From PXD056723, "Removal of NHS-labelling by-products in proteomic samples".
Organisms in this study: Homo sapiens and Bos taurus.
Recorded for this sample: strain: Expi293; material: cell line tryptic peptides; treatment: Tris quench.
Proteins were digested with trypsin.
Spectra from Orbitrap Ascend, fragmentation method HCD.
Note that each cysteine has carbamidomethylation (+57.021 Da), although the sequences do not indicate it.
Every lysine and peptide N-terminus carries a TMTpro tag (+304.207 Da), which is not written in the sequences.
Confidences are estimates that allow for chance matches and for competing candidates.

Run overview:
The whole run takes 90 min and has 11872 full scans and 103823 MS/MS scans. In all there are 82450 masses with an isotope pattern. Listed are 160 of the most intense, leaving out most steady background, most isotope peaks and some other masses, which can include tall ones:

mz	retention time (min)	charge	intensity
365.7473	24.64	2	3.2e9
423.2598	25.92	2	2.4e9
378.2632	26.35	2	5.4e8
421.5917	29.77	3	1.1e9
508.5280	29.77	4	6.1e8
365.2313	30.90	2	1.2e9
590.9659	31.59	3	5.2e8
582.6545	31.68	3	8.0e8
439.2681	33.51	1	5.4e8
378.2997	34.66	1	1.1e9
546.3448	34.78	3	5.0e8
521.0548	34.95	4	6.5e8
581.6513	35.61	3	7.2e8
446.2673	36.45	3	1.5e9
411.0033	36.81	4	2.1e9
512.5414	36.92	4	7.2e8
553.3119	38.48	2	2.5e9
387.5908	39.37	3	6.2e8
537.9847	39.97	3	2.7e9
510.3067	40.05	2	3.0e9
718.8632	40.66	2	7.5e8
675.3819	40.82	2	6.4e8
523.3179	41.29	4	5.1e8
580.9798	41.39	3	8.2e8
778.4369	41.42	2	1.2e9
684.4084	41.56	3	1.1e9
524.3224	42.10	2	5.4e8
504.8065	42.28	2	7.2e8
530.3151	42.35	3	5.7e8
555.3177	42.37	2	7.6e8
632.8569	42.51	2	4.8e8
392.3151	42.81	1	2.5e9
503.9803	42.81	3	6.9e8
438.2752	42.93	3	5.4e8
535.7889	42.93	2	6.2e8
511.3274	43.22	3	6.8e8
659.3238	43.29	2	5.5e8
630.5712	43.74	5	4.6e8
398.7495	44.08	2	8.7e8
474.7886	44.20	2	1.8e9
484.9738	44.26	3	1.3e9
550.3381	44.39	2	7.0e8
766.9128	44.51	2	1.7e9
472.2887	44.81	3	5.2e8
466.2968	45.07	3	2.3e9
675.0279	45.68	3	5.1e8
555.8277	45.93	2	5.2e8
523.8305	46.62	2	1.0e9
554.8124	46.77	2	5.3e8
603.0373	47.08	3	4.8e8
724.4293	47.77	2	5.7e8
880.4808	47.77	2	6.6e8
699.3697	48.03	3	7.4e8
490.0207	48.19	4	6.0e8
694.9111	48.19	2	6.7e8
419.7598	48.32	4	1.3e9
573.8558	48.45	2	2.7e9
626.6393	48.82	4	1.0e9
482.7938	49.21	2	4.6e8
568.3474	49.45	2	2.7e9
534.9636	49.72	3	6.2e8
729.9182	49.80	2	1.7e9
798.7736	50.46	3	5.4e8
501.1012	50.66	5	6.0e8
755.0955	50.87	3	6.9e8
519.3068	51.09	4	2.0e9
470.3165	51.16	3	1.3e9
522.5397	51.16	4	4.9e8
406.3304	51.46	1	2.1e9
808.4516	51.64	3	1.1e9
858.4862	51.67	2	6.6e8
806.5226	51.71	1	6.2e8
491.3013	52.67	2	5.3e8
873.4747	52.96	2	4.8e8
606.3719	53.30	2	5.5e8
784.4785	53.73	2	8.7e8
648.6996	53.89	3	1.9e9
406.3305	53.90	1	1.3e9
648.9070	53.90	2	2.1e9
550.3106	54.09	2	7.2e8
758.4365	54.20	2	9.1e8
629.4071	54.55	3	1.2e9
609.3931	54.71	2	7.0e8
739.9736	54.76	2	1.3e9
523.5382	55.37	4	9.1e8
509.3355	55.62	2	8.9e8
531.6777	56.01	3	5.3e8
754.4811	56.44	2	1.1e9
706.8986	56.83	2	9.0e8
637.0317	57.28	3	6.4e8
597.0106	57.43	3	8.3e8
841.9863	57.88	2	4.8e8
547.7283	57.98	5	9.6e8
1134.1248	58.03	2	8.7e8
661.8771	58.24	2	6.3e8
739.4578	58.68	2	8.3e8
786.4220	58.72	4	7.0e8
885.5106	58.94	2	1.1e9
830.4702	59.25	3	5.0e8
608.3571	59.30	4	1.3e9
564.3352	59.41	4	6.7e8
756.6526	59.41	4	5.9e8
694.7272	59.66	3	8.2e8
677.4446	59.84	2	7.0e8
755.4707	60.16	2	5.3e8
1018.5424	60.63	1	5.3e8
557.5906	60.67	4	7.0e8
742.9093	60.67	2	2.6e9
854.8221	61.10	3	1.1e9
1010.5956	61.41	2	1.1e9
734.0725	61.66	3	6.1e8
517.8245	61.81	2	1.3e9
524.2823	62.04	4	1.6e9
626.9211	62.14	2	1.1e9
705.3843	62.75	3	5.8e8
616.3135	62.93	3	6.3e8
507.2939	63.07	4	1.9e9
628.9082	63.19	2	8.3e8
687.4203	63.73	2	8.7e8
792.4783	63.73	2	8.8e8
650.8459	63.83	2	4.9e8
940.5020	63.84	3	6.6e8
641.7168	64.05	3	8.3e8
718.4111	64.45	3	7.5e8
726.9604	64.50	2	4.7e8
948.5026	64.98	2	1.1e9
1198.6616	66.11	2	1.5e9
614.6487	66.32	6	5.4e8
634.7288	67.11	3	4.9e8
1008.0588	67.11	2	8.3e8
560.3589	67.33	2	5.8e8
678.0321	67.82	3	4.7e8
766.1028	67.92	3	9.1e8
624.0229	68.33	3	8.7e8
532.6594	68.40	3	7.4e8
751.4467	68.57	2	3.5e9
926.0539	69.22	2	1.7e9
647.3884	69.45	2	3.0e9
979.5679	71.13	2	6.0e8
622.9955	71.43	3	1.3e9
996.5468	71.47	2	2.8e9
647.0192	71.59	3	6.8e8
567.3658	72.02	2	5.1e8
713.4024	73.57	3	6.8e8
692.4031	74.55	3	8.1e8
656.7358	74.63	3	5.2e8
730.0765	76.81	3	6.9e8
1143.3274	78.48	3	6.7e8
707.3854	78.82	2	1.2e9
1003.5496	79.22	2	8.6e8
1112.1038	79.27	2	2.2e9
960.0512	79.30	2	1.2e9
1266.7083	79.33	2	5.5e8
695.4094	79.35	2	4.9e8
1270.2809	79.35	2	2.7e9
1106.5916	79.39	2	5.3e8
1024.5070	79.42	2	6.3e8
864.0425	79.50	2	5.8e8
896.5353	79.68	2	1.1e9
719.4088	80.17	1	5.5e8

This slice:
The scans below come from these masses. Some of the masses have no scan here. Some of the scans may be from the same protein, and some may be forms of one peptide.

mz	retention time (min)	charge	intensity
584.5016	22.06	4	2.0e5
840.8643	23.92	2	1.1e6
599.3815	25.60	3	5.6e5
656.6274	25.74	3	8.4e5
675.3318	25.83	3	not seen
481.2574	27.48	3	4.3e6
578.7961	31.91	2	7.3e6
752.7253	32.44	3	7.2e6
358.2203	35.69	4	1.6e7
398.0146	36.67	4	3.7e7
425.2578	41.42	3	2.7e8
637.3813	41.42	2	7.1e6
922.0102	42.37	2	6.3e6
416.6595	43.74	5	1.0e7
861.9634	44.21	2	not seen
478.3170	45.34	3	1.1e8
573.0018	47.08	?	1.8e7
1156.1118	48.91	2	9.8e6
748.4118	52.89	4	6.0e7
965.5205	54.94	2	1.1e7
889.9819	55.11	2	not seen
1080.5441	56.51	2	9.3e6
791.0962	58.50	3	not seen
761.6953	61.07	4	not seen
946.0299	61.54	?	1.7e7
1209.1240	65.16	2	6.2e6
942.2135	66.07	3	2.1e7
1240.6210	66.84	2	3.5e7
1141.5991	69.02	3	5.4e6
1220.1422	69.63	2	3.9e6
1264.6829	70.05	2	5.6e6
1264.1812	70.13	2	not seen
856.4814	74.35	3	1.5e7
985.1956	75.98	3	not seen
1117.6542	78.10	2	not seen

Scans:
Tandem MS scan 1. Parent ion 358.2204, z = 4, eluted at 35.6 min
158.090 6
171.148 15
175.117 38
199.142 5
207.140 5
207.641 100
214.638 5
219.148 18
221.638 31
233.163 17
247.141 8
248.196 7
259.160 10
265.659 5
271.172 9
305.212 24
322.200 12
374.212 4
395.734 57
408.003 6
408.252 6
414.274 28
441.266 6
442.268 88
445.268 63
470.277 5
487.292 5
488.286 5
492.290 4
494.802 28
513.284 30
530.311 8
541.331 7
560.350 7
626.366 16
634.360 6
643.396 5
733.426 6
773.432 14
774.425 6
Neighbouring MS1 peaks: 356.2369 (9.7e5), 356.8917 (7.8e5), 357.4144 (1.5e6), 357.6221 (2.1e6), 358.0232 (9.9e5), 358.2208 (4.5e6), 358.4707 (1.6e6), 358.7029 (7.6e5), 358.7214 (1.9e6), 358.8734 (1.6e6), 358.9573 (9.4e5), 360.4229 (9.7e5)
Top candidate: HVVFIAQRR (firm)
Source protein: Small ribosomal subunit protein eS7 (RPS7, P62081)
Peak identities: 158.090 is y(1)-NH3 | 171.148 is int. VV-CO | 175.117 is y(1) | 199.142 is int. VV | 219.148 is int. VF-CO | 221.638 is b(1)++ | 247.141 is int. VF | 265.659 is y(4)++ | 271.172 is b(2)++ | 305.212 is whole tag | 322.200 is y(5)++ | 395.734 is y(6)++ | 414.274 is a(1) | 441.266 is y(3)-H2O | 442.268 is b(1) | 445.268 is y(7)++ | 494.802 is y(8)++ | 513.284 is y(4)-NH3 | 530.311 is y(4) | 541.331 is b(2) | 626.366 is y(5)-NH3 | 643.396 is y(5) | 773.432 is y(6)-NH3

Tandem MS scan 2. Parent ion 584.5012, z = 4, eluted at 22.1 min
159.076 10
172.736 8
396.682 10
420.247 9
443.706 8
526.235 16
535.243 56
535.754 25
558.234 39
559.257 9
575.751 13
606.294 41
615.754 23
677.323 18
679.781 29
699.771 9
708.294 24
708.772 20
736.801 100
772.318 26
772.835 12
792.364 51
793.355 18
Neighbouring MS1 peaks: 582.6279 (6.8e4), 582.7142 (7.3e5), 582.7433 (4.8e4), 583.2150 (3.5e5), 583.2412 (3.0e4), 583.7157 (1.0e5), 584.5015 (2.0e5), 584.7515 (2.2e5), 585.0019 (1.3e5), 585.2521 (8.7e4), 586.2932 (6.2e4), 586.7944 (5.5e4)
Top candidate: DADADAGGGADGGDGRGGHSCR (good)
Source protein: EKC/KEOPS complex subunit LAGE3 (LAGE3, Q14657)
Peak identities: 420.247 is b(1) | 443.706 is y(8)++ | 558.234 is y(11)++ | 606.294 is b(3) | 615.754 is y(12)++ | 679.781 is y(14)++ | 699.771 is y(15)-NH3++ | 708.294 is y(15)++ | 736.801 is y(16)++ | 772.318 is y(17)++ | 792.364 is b(5)

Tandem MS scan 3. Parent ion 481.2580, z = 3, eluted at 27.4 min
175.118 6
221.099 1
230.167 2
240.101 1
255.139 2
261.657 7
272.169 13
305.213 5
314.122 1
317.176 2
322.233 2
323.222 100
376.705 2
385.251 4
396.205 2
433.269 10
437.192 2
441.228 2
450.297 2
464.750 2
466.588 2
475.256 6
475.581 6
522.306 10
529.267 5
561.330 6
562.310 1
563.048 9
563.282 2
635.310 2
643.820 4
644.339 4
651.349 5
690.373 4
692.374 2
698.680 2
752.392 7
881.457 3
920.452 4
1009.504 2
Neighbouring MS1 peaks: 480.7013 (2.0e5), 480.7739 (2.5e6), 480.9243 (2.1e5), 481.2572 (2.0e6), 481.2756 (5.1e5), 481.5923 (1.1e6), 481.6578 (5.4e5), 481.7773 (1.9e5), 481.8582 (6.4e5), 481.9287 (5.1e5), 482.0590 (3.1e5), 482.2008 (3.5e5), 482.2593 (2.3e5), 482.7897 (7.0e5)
Top candidate: QQETEHIPR (firm)
Source protein: Protein CIP2A (CIP2A, Q8TCG1)
Peak identities: 175.118 is y(1) | 255.139 is y(2)-NH3 | 261.657 is y(4)++ | 272.169 is y(2) | 305.213 is whole tag | 317.176 is y(5)-H2O++ | 376.705 is y(6)++ | 385.251 is y(3) | 433.269 is b(1) | 441.228 is y(7)++ | 475.256 is parent-H2O+++ | 475.581 is parent-NH3+++ | 522.306 is y(4) | 529.267 is b(6)++ | 561.330 is b(2) | 651.349 is y(5) | 690.373 is b(3) | 752.392 is y(6) | 881.457 is y(7) | 920.452 is b(5) | 1009.504 is y(8)

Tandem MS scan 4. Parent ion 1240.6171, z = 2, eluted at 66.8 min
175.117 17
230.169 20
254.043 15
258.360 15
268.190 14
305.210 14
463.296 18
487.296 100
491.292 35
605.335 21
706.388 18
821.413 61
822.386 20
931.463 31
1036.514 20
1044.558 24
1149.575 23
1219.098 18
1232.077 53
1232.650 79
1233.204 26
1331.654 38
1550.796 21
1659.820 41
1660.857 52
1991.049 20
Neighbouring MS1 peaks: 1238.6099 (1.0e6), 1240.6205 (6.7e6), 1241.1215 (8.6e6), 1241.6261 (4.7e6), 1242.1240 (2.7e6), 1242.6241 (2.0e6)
Top candidate: WNTDNTLGTEITVEDQLAR (firm)
Source protein: Non-selective voltage-gated ion channel VDAC1 (VDAC1, P21796)
Peak identities: 175.117 is y(1) | 463.296 is a(1) | 487.296 is y(4) | 491.292 is b(1) | 605.335 is b(2) | 706.388 is b(3) | 821.413 is b(4) | 931.463 is y(8) | 1036.514 is b(6) | 1044.558 is y(9) | 1149.575 is b(7) | 1331.654 is y(12) | 1659.820 is y(15)

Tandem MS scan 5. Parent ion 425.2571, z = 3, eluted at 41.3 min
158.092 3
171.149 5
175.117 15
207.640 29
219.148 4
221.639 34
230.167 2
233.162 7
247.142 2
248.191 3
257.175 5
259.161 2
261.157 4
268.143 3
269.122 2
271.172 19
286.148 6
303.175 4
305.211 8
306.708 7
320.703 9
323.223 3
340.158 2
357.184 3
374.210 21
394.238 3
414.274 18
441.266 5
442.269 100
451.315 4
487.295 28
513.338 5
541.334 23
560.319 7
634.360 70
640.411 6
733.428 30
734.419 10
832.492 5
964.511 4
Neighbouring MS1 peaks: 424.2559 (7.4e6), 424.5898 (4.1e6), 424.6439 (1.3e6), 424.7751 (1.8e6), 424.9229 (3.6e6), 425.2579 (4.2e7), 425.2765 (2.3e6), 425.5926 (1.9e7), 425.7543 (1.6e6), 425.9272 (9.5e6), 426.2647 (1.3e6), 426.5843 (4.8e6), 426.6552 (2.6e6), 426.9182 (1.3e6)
Relative to scan 1, this peptide measures about 156.10 Da lighter. Recurring here: that scan's b(1), b(1)++, b(2), b(2)++ and y(1). Shifted by that mass: scan 1's y(4) to 374.210 (y(3) here), y(5) to 487.295 (y(4) here).
Top candidate: HVVFIAQR (firm)
Source protein: Small ribosomal subunit protein eS7 (RPS7, P62081)
Peak identities: 158.092 is y(1)-NH3 | 175.117 is y(1) | 219.148 is int. VF-CO | 221.639 is b(1)++ | 233.162 is int. FI-CO | 247.142 is int. VF | 261.157 is int. FI | 271.172 is b(2)++ | 286.148 is y(2)-NH3 | 303.175 is y(2) | 305.211 is whole tag | 320.703 is b(3)++ | 357.184 is y(3)-NH3 | 374.210 is y(3) | 394.238 is b(4)++ | 414.274 is a(1) | 442.269 is b(1) | 487.295 is y(4) | 513.338 is a(2) | 541.334 is b(2) | 634.360 is y(5) | 640.411 is b(3) | 733.428 is y(6) | 832.492 is y(7)

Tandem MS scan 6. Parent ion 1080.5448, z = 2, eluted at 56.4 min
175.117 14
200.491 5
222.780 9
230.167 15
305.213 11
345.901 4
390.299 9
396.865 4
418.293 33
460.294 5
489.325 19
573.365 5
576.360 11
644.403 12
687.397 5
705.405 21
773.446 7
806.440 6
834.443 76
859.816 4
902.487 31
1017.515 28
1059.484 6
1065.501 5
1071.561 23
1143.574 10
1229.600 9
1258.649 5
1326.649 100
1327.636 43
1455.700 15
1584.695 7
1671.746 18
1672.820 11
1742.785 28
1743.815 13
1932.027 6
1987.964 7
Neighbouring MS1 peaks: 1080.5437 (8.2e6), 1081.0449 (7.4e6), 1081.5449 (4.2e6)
Top candidate: LASEEPPDDEEALATIR (firm)
Source protein: Ataxin-10 (ATXN10, Q9UBB4)
Peak identities: 175.117 is y(1) | 305.213 is whole tag | 390.299 is a(1) | 418.293 is b(1) | 460.294 is y(4) | 489.325 is b(2) | 573.365 is y(5) | 576.360 is b(3) | 644.403 is y(6) | 687.397 is b(4)-H2O | 705.405 is b(4) | 773.446 is y(7) | 834.443 is b(5) | 902.487 is y(8) | 1017.515 is y(9) | 1071.561 is parent-H2O++ | 1143.574 is b(8) | 1229.600 is y(11) | 1326.649 is y(12) | 1455.700 is y(13) | 1584.695 is y(14) | 1671.746 is y(15) | 1742.785 is y(16)

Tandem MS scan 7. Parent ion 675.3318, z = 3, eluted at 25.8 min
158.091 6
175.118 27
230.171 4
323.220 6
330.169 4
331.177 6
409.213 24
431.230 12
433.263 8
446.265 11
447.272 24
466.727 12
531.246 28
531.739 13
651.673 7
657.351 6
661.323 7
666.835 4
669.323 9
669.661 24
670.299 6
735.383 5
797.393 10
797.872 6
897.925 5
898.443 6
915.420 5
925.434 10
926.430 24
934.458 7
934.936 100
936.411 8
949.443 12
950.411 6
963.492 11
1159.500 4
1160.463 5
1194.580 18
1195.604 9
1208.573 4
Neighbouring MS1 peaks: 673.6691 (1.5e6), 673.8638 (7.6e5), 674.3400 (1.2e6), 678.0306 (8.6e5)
Top candidate: QSSQLDEDRTEAANR (firm)
Source protein: Serine-protein kinase ATM (ATM, Q13315)
Peak identities: 158.091 is y(1)-NH3 | 175.118 is y(1) | 409.213 is y(7)++ | 431.230 is y(4) | 433.263 is b(1) | 466.727 is y(8)++ | 531.246 is y(9)++ | 661.323 is y(6) | 669.323 is parent-H2O+++ | 669.661 is parent-NH3+++ | 735.383 is b(4) | 797.393 is b(11)++ | 915.420 is y(8)-NH3 | 925.434 is b(14)++ | 963.492 is b(6) | 1159.500 is y(10)-NH3

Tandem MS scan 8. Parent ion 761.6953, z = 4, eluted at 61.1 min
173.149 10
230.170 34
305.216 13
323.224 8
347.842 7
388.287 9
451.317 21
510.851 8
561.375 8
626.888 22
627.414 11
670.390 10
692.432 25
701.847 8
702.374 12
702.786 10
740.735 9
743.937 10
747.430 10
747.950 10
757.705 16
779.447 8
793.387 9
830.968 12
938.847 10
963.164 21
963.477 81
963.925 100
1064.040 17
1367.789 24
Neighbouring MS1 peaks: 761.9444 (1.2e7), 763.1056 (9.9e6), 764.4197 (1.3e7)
Top candidate: GLKLTFDSSFSPNTGKK (good)
Source protein: Non-selective voltage-gated ion channel VDAC1 (VDAC1, P21796)
Peak identities: 451.317 is y(1) | 510.851 is b(4)++ | 561.375 is b(5)++ | 626.888 is y(6)++ | 692.432 is b(7)++ | 743.937 is y(8)++ | 779.447 is b(9)++ | 830.968 is y(10)++

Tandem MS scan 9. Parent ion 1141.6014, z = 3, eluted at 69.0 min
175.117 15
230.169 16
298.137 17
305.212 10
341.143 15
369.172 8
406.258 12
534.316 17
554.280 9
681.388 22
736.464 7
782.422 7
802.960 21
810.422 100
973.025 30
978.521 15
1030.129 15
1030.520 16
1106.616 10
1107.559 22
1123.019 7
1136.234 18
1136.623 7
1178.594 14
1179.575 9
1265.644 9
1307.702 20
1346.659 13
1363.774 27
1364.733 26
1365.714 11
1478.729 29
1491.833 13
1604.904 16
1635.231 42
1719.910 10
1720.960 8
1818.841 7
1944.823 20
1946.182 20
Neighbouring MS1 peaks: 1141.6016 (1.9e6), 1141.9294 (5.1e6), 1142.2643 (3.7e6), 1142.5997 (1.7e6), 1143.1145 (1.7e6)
Top candidate: TGAFEPAEASVNPQDLQGSLQELKER (firm)
Source protein: Notchless protein homolog 1 (NLE1, Q9NVX2)
Peak identities: 175.117 is y(1) | 298.137 is int. EPA | 305.212 is whole tag | 341.143 is int. PQD | 369.172 is int. PAEA | 406.258 is b(1) | 534.316 is b(3) | 681.388 is b(4) | 736.464 is y(3) | 802.960 is y(11)++ | 810.422 is b(5) | 973.025 is y(14)++ | 978.521 is b(7) | 1107.559 is b(8) | 1178.594 is b(9) | 1265.644 is b(10) | 1346.659 is b(11)-H2O | 1363.774 is y(9) | 1478.729 is b(12) | 1491.833 is y(10) | 1604.904 is y(11) | 1719.910 is y(12) | 1818.841 is b(15)

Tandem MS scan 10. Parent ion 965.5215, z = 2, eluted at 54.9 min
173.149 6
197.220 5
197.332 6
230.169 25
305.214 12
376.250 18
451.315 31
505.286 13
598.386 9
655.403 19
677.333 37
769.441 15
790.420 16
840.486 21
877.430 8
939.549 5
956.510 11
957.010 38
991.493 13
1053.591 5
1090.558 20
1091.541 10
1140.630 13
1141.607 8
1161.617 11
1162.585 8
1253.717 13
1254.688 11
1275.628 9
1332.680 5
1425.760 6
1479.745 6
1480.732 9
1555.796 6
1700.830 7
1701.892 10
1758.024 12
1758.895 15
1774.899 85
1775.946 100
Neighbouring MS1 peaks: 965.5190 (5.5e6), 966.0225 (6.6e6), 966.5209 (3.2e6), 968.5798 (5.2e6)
Top candidate: AEGDISNVANGFK (firm)
Source protein: Ataxin-10 (ATXN10, Q9UBB4)
Peak identities: 305.214 is whole tag | 376.250 is b(1) | 451.315 is y(1) | 505.286 is b(2) | 598.386 is y(2) | 655.403 is y(3) | 677.333 is b(4) | 769.441 is y(4) | 790.420 is b(5) | 840.486 is y(5) | 939.549 is y(6) | 956.510 is parent-H2O++ | 957.010 is parent-NH3++ | 991.493 is b(7) | 1053.591 is y(7) | 1090.558 is b(8) | 1140.630 is y(8) | 1161.617 is b(9) | 1253.717 is y(9) | 1275.628 is b(10) | 1332.680 is b(11) | 1425.760 is y(11) | 1479.745 is b(12)

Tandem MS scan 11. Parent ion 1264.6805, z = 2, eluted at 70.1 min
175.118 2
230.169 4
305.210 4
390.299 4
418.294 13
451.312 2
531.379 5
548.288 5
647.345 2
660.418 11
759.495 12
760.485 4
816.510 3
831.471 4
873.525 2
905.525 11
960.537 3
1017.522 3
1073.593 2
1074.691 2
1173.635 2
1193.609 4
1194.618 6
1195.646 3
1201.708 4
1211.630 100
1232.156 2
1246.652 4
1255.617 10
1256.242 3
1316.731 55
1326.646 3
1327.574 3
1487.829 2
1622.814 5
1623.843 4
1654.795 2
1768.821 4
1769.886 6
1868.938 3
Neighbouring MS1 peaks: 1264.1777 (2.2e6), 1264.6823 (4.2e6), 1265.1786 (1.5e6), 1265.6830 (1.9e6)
Top candidate: ILEVGGSLQDPPGELAVTANSR picked at isotope +1 (firm)
Source protein: Protein unc-45 homolog A (UNC45A, Q9H3U1)
Peak identities: 175.118 is y(1) | 305.210 is whole tag | 390.299 is a(1) | 418.294 is b(1) | 531.379 is b(2) | 548.288 is y(5) | 647.345 is y(6) | 660.418 is b(3) | 759.495 is b(4) | 816.510 is b(5) | 831.471 is y(8) | 873.525 is b(6) | 1017.522 is y(10) | 1193.609 is y(12)-H2O | 1194.618 is y(12)-NH3 | 1201.708 is b(9) | 1211.630 is y(12) | 1316.731 is b(10) | 1326.646 is y(13)

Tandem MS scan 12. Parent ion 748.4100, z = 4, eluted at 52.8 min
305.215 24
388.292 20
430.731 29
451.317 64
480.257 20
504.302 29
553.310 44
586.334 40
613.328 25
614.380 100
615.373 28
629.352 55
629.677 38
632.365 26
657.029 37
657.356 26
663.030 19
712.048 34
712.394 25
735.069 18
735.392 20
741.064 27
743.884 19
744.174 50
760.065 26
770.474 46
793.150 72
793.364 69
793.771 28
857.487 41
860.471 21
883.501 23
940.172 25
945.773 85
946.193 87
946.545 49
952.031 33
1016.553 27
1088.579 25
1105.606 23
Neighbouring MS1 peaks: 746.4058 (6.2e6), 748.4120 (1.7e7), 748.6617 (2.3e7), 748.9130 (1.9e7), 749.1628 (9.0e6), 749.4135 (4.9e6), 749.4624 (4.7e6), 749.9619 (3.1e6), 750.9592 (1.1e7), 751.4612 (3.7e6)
Top candidate: AQQNNVEHKVETFSGVYK (firm)
Source protein: Small ribosomal subunit protein eS7 (RPS7, P62081)
Peak identities: 305.215 is whole tag | 451.317 is y(1) | 504.302 is b(2) | 553.310 is y(7)++ | 586.334 is b(10)+++ | 613.328 is b(8)++ | 614.380 is y(2) | 629.352 is b(11)+++ | 632.365 is b(3) | 663.030 is b(12)+++ | 712.048 is b(13)+++ | 741.064 is b(14)+++ | 744.174 is parent-NH3++++ | 760.065 is b(15)+++ | 770.474 is y(4) | 860.471 is b(5) | 1016.553 is y(12)++ | 1088.579 is b(7) | 1105.606 is y(7)

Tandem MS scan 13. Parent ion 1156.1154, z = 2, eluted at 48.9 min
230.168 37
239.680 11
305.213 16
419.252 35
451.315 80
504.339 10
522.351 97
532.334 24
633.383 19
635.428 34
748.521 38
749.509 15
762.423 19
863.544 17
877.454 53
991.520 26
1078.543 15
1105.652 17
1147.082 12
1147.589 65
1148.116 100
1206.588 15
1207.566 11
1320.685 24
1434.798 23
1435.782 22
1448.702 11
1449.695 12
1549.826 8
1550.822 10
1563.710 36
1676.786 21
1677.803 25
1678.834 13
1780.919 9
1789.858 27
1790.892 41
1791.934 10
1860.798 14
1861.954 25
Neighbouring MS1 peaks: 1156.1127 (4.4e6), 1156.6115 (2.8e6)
Top candidate: NLTEDNSQNQDLIAK (firm)
Source protein: Ataxin-10 (ATXN10, Q9UBB4)
Peak identities: 305.213 is whole tag | 419.252 is b(1) | 451.315 is y(1) | 504.339 is a(2) | 522.351 is y(2) | 532.334 is b(2) | 633.383 is b(3) | 635.428 is y(3) | 748.521 is y(4) | 762.423 is b(4) | 863.544 is y(5) | 877.454 is b(5) | 991.520 is b(6) | 1078.543 is b(7) | 1105.652 is y(7) | 1147.589 is parent-NH3++ | 1206.588 is b(8) | 1434.798 is y(10) | 1448.702 is b(10) | 1449.695 is b(10) M+1 | 1549.826 is y(11) | 1550.822 is y(11) M+1 | 1563.710 is b(11) | 1676.786 is b(12) | 1677.803 is b(12) M+1 | 1678.834 is y(12) | 1789.858 is b(13)

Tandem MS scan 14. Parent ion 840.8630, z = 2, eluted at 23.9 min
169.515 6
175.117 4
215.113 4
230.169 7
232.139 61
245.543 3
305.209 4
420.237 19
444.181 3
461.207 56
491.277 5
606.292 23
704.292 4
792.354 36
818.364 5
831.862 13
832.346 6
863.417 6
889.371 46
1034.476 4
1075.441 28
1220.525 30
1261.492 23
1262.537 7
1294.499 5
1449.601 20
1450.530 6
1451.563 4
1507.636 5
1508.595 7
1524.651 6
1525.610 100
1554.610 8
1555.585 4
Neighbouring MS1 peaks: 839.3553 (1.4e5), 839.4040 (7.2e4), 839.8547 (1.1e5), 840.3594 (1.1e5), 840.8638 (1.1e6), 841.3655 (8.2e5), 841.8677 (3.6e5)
Compared with scan 2, this peptide measures about 654.26 Da lighter. Recurring here: that scan's b(1), b(3) and b(5).
Top candidate: DADADAGGGADGGDGR (firm)
Source protein: EKC/KEOPS complex subunit LAGE3 (LAGE3, Q14657)
Peak identities: 175.117 is y(1) | 215.113 is y(2)-NH3 | 232.139 is y(2) | 420.237 is b(1) | 444.181 is y(5)-NH3 | 461.207 is y(5) | 491.277 is b(2) | 606.292 is b(3) | 704.292 is y(8) | 792.354 is b(5) | 831.862 is parent-H2O++ | 832.346 is parent-NH3++ | 863.417 is b(6) | 889.371 is y(11) | 1034.476 is b(9) | 1075.441 is y(13) | 1220.525 is b(11) | 1261.492 is y(15) | 1449.601 is b(14)

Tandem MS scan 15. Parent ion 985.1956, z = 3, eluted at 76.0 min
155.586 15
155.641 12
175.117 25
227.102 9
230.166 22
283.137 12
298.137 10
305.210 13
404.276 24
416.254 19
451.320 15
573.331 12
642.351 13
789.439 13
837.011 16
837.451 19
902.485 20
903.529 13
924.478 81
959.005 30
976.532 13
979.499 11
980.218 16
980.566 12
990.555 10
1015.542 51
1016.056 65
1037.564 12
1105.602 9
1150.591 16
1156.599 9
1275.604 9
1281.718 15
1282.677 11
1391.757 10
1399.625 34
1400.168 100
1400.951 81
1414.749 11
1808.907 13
Top candidate: VQQELSRPGMLEMLLPGQPEAVAR (good)
Source protein: Glutathione synthetase (GSS, P48637)
Peak identities: 175.117 is y(1) | 283.137 is int. PGQ | 298.137 is int. PEA | 305.210 is whole tag | 404.276 is b(1) | 416.254 is y(4) | 573.331 is b(7)++ | 642.351 is y(6) | 789.439 is b(4) | 902.485 is b(13)++ | 924.478 is y(9) | 959.005 is b(14)++ | 979.499 is parent-NH3+++ | 1015.542 is b(15)++ | 1037.564 is y(10) | 1156.599 is b(18)++ | 1281.718 is y(12) | 1282.677 is b(9)-NH3 | 1808.907 is y(17)

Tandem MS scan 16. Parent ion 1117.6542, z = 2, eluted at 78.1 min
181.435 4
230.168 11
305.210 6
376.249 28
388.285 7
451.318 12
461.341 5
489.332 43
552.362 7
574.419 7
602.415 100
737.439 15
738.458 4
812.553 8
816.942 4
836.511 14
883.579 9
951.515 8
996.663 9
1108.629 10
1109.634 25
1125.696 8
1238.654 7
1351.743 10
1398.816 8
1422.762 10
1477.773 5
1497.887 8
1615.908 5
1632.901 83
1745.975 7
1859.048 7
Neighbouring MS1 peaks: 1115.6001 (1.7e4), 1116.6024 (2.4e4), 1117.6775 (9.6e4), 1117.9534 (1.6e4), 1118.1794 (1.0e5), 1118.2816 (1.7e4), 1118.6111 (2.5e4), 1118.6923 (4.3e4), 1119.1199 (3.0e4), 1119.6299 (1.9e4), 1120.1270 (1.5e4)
Top candidate: ALIPLALEGTDVGQTK (fair) or ALLPLALEGTDVGQTK (speculative)
The I/L forms fit the peaks equally well.
Source protein: Protein unc-45 homolog A (UNC45A, Q9H3U1)
Peak identities (top candidate): 305.210 is whole tag | 376.249 is b(1) | 451.318 is y(1) | 461.341 is a(2) | 489.332 is b(2) | 552.362 is y(2) | 574.419 is a(3) | 602.415 is b(3) | 737.439 is y(4) | 812.553 is b(5) | 816.942 is y(13)++ | 836.511 is y(5) | 883.579 is b(6) | 996.663 is b(7) | 1109.634 is y(8) | 1125.696 is b(8) | 1238.654 is y(9) | 1351.743 is y(10) | 1398.816 is b(11) | 1422.762 is y(11) | 1497.887 is b(12) | 1615.908 is y(13)-NH3 | 1632.901 is y(13) | 1745.975 is y(14) | 1859.048 is y(15)

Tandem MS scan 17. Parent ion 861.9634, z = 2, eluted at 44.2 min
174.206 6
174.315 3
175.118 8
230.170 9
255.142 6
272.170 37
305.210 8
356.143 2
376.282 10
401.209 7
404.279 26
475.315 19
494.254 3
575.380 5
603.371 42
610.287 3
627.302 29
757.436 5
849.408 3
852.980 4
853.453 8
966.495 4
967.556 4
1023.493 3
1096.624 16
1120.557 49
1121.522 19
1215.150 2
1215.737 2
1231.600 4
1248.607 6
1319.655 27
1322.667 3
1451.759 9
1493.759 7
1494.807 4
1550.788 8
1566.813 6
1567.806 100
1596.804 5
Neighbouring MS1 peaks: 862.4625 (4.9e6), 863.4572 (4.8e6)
Top candidate: VAQPGPLEPEEPR (firm)
Source protein: DDRGK domain-containing protein 1 (DDRGK1, Q96HY6)
Peak identities: 175.118 is y(1) | 255.142 is y(2)-NH3 | 272.170 is y(2) | 305.210 is whole tag | 356.143 is int. EPE | 376.282 is a(1) | 401.209 is y(3) | 404.279 is b(1) | 475.315 is b(2) | 494.254 is int. PGPLE | 575.380 is a(3) | 603.371 is b(3) | 610.287 is y(5)-NH3 | 627.302 is y(5) | 757.436 is b(5) | 853.453 is parent-NH3++ | 966.495 is y(8) | 1023.493 is y(9) | 1096.624 is b(8) | 1120.557 is y(10) | 1231.600 is y(11)-NH3 | 1248.607 is y(11) | 1319.655 is y(12) | 1451.759 is b(11)

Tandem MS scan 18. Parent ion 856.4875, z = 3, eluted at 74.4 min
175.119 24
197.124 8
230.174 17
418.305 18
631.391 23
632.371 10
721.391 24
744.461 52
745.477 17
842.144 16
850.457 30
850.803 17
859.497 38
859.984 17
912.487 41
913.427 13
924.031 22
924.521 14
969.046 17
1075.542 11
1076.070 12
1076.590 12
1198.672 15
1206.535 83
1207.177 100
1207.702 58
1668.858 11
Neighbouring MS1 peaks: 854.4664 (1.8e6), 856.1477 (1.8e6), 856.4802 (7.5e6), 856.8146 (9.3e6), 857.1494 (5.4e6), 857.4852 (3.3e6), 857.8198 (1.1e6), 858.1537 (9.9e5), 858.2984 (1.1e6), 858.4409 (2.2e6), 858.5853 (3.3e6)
Top candidate: ITSDEPLTKDDIPVFLR (good)
Source protein: Ataxin-10 (ATXN10, Q9UBB4)
Peak identities: 175.119 is y(1) | 418.305 is b(1) | 631.391 is y(5) | 850.457 is b(5) | 850.803 is parent-NH3+++ | 859.497 is y(7) | 912.487 is b(11)++ | 924.031 is y(13)++ | 969.046 is b(12)++

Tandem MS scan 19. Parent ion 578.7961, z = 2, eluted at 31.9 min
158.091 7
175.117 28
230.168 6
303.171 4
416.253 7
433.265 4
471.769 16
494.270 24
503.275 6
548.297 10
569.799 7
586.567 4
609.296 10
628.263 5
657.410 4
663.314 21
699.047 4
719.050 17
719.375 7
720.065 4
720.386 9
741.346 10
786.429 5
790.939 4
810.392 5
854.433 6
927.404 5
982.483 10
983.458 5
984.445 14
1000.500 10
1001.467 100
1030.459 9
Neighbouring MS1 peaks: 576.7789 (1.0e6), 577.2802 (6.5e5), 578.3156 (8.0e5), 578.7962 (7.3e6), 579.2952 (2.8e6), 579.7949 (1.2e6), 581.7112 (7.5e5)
Top candidate: QDDFTAR (good)
Source protein: Glutathione synthetase (GSS, P48637)
Peak identities: 158.091 is y(1)-NH3 | 175.117 is y(1) | 433.265 is b(1) | 494.270 is y(4) | 548.297 is b(2) | 569.799 is parent-H2O++ | 609.296 is y(5) | 663.314 is b(3) | 810.392 is b(4) | 982.483 is b(6)

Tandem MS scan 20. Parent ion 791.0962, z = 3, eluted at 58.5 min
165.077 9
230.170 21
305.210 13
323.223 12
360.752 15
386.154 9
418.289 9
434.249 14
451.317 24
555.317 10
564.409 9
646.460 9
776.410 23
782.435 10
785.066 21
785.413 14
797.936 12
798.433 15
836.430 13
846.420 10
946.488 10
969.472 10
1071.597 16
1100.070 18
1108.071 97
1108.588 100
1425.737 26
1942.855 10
Top candidate: EVQDLFEAQGNDRLK picked at isotope +1 (good)
Source protein: Protein unc-45 homolog A (UNC45A, Q9H3U1)
Peak identities: 305.210 is whole tag | 360.752 is y(3)++ | 434.249 is b(1) | 451.317 is y(1) | 564.409 is y(2) | 776.410 is b(4) | 797.936 is y(11)++ | 798.433 is y(11)++ M+1

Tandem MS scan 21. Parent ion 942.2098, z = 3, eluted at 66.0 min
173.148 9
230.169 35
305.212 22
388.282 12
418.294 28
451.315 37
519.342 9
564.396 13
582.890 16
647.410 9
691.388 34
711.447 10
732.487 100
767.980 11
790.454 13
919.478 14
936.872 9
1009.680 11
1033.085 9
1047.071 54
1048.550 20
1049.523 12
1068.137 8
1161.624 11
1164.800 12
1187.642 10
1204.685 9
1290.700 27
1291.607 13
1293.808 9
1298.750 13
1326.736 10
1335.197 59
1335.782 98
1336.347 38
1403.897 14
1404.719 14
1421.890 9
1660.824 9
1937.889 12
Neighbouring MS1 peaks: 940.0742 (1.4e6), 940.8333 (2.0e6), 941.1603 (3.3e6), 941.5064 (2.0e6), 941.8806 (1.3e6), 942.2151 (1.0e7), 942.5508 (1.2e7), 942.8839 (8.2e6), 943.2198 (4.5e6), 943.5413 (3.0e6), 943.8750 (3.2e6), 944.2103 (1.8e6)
Top candidate: LTGDVEELEIQEKPALK (firm)
Source protein: Cleavage and polyadenylation specificity factor subunit 3 (CPSF3, Q9UKF6)
Peak identities: 305.212 is whole tag | 418.294 is b(1) | 451.315 is y(1) | 519.342 is b(2) | 564.396 is y(2) | 582.890 is y(5)++ | 647.410 is y(6)++ | 691.388 is b(4) | 711.447 is y(7)++ | 732.487 is y(4) | 767.980 is y(8)++ | 790.454 is b(5) | 1047.071 is b(13)++ | 1048.550 is b(7) | 1161.624 is b(8) | 1164.800 is y(5) | 1187.642 is b(16)++ | 1293.808 is y(6) | 1403.897 is y(7)-H2O | 1421.890 is y(7) | 1660.824 is b(12)

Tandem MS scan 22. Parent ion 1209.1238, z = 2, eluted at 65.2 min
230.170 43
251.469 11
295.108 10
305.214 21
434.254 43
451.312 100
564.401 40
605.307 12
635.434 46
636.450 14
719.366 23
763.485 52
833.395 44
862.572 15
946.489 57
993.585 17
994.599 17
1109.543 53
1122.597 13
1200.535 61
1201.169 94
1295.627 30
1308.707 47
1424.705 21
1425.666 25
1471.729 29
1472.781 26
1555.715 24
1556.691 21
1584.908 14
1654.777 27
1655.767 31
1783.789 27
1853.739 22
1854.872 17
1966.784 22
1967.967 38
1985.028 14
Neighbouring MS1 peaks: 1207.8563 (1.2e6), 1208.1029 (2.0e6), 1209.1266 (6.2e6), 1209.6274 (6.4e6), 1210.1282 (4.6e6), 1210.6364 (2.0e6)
Top candidate: EGGGNNLYGEEMVQALK (firm)
Source protein: Glutathione synthetase (GSS, P48637)
Peak identities: 305.214 is whole tag | 434.254 is b(1) | 451.312 is y(1) | 564.401 is y(2) | 605.307 is b(4) | 635.434 is y(3) | 719.366 is b(5) | 763.485 is y(4) | 833.395 is b(6) | 862.572 is y(5) | 946.489 is b(7) | 993.585 is y(6) | 1109.543 is b(8) | 1295.627 is b(10) | 1308.707 is y(9) | 1555.715 is b(12) | 1654.777 is b(13) | 1655.767 is b(13) M+1

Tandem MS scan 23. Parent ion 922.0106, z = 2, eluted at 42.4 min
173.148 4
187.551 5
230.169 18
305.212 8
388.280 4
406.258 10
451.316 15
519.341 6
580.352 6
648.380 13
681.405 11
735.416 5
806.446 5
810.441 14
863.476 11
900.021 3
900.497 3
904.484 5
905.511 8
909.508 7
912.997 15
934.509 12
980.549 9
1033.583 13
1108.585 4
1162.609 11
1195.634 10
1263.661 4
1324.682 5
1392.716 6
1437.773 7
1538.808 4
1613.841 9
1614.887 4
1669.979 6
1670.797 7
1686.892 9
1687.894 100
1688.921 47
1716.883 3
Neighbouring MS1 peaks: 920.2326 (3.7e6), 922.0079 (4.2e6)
Top candidate: TLESQAVETEK (firm)
Source protein: Notchless protein homolog 1 (NLE1, Q9NVX2)
Peak identities: 305.212 is whole tag | 406.258 is b(1) | 451.316 is y(1) | 519.341 is b(2) | 580.352 is y(2) | 648.380 is b(3) | 681.405 is y(3) | 735.416 is b(4) | 810.441 is y(4) | 863.476 is b(5) | 909.508 is y(5) | 912.997 is parent-H2O++ | 934.509 is b(6) | 980.549 is y(6) | 1033.583 is b(7) | 1108.585 is y(7) | 1162.609 is b(8) | 1195.634 is y(8) | 1263.661 is b(9) | 1324.682 is y(9) | 1392.716 is b(10) | 1437.773 is y(10)

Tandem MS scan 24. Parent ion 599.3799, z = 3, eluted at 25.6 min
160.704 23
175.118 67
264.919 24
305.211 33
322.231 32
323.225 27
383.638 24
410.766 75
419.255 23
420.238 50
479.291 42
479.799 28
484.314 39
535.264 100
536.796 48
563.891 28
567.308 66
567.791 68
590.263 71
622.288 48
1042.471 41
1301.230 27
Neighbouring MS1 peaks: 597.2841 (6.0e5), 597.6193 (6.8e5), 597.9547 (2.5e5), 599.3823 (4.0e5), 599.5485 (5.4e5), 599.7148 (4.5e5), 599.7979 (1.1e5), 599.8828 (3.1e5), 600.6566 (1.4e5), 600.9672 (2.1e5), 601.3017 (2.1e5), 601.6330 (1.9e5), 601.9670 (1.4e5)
Top candidate: no reliable match

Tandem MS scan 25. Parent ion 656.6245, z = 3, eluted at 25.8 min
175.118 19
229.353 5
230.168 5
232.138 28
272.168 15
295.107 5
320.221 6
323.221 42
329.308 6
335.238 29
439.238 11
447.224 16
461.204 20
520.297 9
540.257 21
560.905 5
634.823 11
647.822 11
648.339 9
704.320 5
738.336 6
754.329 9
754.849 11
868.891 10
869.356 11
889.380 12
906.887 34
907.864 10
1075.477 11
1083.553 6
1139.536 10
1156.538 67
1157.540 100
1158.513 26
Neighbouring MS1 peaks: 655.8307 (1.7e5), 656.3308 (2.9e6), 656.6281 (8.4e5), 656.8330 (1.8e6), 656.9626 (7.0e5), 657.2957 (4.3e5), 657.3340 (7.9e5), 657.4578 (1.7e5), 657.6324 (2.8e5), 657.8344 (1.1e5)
Relative to scan 14, the neutral mass is about 287.14 Da heavier. The peaks in common include that scan's y(1), y(2), y(5) and y(11).
Top candidate: MRDADADAGGGADGGDGR (good)
Source protein: EKC/KEOPS complex subunit LAGE3 (LAGE3, Q14657)
Peak identities: 175.118 is y(1) | 232.138 is y(2) | 447.224 is b(5)++ | 461.204 is y(5) | 540.257 is b(7)++ | 754.329 is b(13)++ | 868.891 is b(16)++ | 889.380 is y(11)

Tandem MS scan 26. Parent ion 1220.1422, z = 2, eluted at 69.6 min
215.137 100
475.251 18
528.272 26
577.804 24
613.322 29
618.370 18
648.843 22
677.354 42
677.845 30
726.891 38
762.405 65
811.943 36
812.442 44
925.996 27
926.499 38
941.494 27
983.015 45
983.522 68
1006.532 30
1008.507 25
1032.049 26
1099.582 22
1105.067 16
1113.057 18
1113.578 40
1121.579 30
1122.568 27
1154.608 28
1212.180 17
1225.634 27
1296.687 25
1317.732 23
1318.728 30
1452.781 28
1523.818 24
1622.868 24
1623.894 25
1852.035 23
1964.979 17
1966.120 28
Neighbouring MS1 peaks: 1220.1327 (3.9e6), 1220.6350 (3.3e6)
Top candidate: AIEHADGGVAAGVAVLDNPYPV (firm)
Source protein: Glutathione synthetase (GSS, P48637)
Peak identities: 215.137 is y(2) | 475.251 is y(4) | 618.370 is b(3) | 648.843 is b(11)++ | 677.354 is b(12)++ | 726.891 is b(13)++ | 762.405 is b(14)++ | 811.943 is b(15)++ | 812.442 is b(15)++ M+1 | 925.996 is b(17)++ | 926.499 is b(17)++ M+1 | 941.494 is b(6) | 983.015 is b(18)++ | 983.522 is b(18)++ M+1 | 1113.057 is b(20)++ | 1154.608 is b(9) | 1225.634 is b(10) | 1296.687 is b(11) | 1452.781 is b(13) | 1523.818 is b(14) | 1622.868 is b(15)

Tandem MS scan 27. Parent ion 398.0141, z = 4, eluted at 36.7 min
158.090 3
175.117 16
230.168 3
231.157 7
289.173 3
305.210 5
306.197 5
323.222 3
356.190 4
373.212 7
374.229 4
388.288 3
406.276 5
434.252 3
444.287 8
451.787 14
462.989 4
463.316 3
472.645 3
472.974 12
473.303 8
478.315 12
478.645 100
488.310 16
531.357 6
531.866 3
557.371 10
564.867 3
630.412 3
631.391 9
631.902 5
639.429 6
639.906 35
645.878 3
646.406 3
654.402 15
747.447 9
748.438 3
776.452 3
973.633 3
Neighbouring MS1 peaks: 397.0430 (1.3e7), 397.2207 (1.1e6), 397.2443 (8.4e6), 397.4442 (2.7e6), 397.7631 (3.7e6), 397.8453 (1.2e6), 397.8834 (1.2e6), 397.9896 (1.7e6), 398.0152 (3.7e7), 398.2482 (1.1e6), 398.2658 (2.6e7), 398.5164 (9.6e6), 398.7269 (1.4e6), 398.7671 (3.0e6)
Top candidate: RILPKPTR (firm)
Source protein: Small ribosomal subunit protein eS7 (RPS7, P62081)
Peak identities: 158.090 is y(1)-NH3 | 175.117 is y(1) | 231.157 is b(1)++ | 305.210 is whole tag | 356.190 is y(3)-NH3 | 373.212 is y(3) | 406.276 is b(5)+++ | 451.787 is y(5)++ | 557.371 is b(2)-NH3 | 564.867 is y(7)++

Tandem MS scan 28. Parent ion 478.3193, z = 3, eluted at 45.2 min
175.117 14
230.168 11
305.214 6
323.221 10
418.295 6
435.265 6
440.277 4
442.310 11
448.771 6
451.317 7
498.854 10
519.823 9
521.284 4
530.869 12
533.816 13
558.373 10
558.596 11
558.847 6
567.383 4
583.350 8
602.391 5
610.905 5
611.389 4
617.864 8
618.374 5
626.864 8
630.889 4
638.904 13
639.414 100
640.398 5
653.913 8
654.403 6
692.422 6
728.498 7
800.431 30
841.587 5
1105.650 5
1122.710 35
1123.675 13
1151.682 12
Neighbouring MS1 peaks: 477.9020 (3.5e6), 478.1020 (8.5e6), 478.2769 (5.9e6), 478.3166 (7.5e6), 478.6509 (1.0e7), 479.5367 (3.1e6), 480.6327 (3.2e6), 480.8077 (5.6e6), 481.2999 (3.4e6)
Top candidate: ILPKPTR (speculative)
Source protein: Small ribosomal subunit protein eS7 (RPS7, P62081), if the peptide is right
Peak identities: 175.117 is y(1) | 305.214 is whole tag | 418.295 is b(1) | 530.869 is b(4)++

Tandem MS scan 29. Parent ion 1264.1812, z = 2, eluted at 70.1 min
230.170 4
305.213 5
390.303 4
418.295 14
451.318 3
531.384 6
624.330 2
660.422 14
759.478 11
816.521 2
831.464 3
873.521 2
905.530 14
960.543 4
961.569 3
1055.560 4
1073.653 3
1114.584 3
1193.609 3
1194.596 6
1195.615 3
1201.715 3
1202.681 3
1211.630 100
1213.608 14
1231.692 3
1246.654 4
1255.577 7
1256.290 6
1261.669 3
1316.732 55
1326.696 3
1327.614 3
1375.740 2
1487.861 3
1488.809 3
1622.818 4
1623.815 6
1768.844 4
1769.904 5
Top candidate: ILEVGGSLQDPPGELAVTANSR (good)
Source protein: Protein unc-45 homolog A (UNC45A, Q9H3U1)
Peak identities: 305.213 is whole tag | 390.303 is a(1) | 418.295 is b(1) | 531.384 is b(2) | 660.422 is b(3) | 816.521 is b(5) | 831.464 is y(8) | 873.521 is b(6) | 1055.560 is y(21)++ | 1073.653 is b(8) | 1114.584 is y(11) | 1193.609 is y(12)-H2O | 1194.596 is y(12)-NH3 | 1201.715 is b(9) | 1211.630 is y(12) | 1316.732 is b(10)

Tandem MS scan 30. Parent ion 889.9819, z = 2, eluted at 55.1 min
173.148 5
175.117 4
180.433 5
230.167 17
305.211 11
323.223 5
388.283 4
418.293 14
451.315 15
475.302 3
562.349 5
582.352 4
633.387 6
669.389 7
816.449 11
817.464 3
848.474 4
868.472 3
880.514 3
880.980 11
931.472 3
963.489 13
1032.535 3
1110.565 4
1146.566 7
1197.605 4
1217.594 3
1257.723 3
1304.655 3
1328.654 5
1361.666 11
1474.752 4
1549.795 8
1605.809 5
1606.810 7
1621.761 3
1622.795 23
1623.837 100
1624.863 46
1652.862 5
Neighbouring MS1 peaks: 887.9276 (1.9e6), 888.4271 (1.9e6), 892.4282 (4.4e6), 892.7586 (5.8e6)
Top candidate: LGSAGGTDFSMK (firm)
Source protein: Protein unc-45 homolog A (UNC45A, Q9H3U1)
Peak identities: 305.211 is whole tag | 418.293 is b(1) | 451.315 is y(1) | 562.349 is b(3) | 582.352 is y(2) | 633.387 is b(4) | 669.389 is y(3) | 816.449 is y(4) | 848.474 is b(7) | 880.980 is parent-H2O++ | 931.472 is y(5) | 963.489 is b(8) | 1032.535 is y(6) | 1110.565 is b(9) | 1146.566 is y(8) | 1197.605 is b(10) | 1217.594 is y(9) | 1304.655 is y(10) | 1328.654 is b(11) | 1361.666 is y(11)

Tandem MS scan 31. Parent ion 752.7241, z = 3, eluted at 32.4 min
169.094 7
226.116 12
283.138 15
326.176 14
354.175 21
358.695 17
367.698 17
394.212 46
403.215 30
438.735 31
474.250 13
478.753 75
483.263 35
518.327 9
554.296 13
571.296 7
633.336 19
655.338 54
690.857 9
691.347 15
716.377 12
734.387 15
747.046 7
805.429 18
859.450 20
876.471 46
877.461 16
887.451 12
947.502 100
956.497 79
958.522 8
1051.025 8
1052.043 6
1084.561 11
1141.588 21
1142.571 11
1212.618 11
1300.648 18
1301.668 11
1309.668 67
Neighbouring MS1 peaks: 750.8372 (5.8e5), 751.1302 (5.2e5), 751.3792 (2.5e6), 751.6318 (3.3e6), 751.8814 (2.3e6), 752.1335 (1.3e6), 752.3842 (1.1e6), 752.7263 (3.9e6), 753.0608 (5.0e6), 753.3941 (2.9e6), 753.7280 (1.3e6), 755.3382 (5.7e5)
Top candidate: GGVDTAAAPAGGAPPAHAPGPGR (firm)
Source protein: EKC/KEOPS complex subunit LAGE3 (LAGE3, Q14657)
Peak identities: 226.116 is int. PAG | 283.138 is int. PAGG | 354.175 is int. PAGGA | 478.753 is y(10)++ | 483.263 is y(5) | 518.327 is b(3) | 554.296 is y(6) | 571.296 is y(13)++ | 655.338 is y(15)++ | 690.857 is y(16)++ | 691.347 is y(7) | 716.377 is b(5)-H2O | 734.387 is b(5) | 747.046 is parent-NH3+++ | 805.429 is b(6) | 859.450 is y(9) | 876.471 is b(7) | 887.451 is b(18)++ | 947.502 is b(8) | 956.497 is y(10) | 1084.561 is y(12) | 1141.588 is y(13) | 1212.618 is y(14) | 1309.668 is y(15)

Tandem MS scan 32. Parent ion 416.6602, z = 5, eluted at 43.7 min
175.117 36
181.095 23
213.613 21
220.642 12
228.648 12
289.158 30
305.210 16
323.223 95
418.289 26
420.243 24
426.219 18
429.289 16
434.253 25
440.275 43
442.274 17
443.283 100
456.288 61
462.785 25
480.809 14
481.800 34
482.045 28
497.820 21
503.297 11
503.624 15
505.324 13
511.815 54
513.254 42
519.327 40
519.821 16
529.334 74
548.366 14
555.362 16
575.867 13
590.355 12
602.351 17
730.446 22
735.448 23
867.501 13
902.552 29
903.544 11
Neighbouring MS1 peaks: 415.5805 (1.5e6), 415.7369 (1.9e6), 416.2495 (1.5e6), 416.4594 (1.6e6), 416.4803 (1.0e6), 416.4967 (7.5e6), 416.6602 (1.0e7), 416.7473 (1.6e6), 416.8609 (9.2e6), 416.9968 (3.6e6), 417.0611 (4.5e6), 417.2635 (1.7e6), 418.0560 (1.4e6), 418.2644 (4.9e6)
Top candidate: unassigned

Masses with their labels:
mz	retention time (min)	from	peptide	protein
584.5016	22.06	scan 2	DADADAGGGADGGDGRGGHSCR	LAGE3
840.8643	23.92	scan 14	DADADAGGGADGGDGR	LAGE3
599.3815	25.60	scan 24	no label	-
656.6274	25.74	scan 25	MRDADADAGGGADGGDGR	LAGE3
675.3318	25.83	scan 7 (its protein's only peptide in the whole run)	QSSQLDEDRTEAANR	ATM (rests on one peptide)
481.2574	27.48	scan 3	QQETEHIPR	CIP2A
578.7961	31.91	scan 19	QDDFTAR	GSS
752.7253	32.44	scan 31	GGVDTAAAPAGGAPPAHAPGPGR	LAGE3
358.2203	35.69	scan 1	HVVFIAQRR	RPS7
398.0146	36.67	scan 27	RILPKPTR	RPS7
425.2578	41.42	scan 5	HVVFIAQR	RPS7
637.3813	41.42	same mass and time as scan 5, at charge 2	HVVFIAQR	RPS7
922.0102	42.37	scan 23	TLESQAVETEK	NLE1
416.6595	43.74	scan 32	no label	-
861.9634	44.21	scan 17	VAQPGPLEPEEPR	DDRGK1
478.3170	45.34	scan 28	ILPKPTR (only a guess)	RPS7, if the peptide is right
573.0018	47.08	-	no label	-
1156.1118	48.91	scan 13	NLTEDNSQNQDLIAK	ATXN10
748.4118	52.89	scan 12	AQQNNVEHKVETFSGVYK	RPS7
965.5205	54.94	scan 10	AEGDISNVANGFK	ATXN10
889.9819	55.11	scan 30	LGSAGGTDFSMK	UNC45A
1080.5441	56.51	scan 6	LASEEPPDDEEALATIR	ATXN10
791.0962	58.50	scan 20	EVQDLFEAQGNDRLK picked at isotope +1	UNC45A
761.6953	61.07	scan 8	GLKLTFDSSFSPNTGKK	VDAC1
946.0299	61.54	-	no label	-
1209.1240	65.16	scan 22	EGGGNNLYGEEMVQALK	GSS
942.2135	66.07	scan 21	LTGDVEELEIQEKPALK	CPSF3
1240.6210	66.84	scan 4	WNTDNTLGTEITVEDQLAR	VDAC1
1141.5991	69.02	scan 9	TGAFEPAEASVNPQDLQGSLQELKER	NLE1
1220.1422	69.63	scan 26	AIEHADGGVAAGVAVLDNPYPV	GSS
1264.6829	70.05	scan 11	ILEVGGSLQDPPGELAVTANSR picked at isotope +1	UNC45A
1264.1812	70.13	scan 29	ILEVGGSLQDPPGELAVTANSR	UNC45A
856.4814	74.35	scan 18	ITSDEPLTKDDIPVFLR	ATXN10
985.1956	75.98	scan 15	VQQELSRPGMLEMLLPGQPEAVAR	GSS
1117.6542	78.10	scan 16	ALIPLALEGTDVGQTK (I or L uncertain)	UNC45A

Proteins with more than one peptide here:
- Scans 1, 5, 12 and 27: 4 peptides of Small ribosomal subunit protein eS7 (RPS7, P62081). These scans cover residues 91-106 and 161-178 of its 194 residues. Scan 28 may belong here too.
- Scans 2, 14, 25 and 31: 4 peptides of EKC/KEOPS complex subunit LAGE3 (LAGE3, Q14657). These scans cover residues 1-47 of its 143 residues.
- Scans 4 and 8: 2 peptides of Non-selective voltage-gated ion channel VDAC1 (VDAC1, P21796). These scans cover residues 75-110 of its 283 residues.
- Scans 6, 10, 13 and 18: 4 peptides of Ataxin-10 (ATXN10, Q9UBB4). These scans cover residues 254-270, 289-305, 359-371 and 424-438 of its 475 residues.
- Scans 9 and 23: 2 peptides of Notchless protein homolog 1 (NLE1, Q9NVX2). These scans cover residues 76-86 and 303-328 of its 485 residues.
- Scans 11, 16, 20, 29 and 30: 4 peptides of Protein unc-45 homolog A (UNC45A, Q9H3U1). These scans cover residues 347-368, 505-516, 692-707 and 807-821 of its 944 residues.
- Scans 15, 19, 22 and 26: 4 peptides of Glutathione synthetase (GSS, P48637). These scans cover residues 96-102, 307-330, 368-384 and 453-474 of its 474 residues.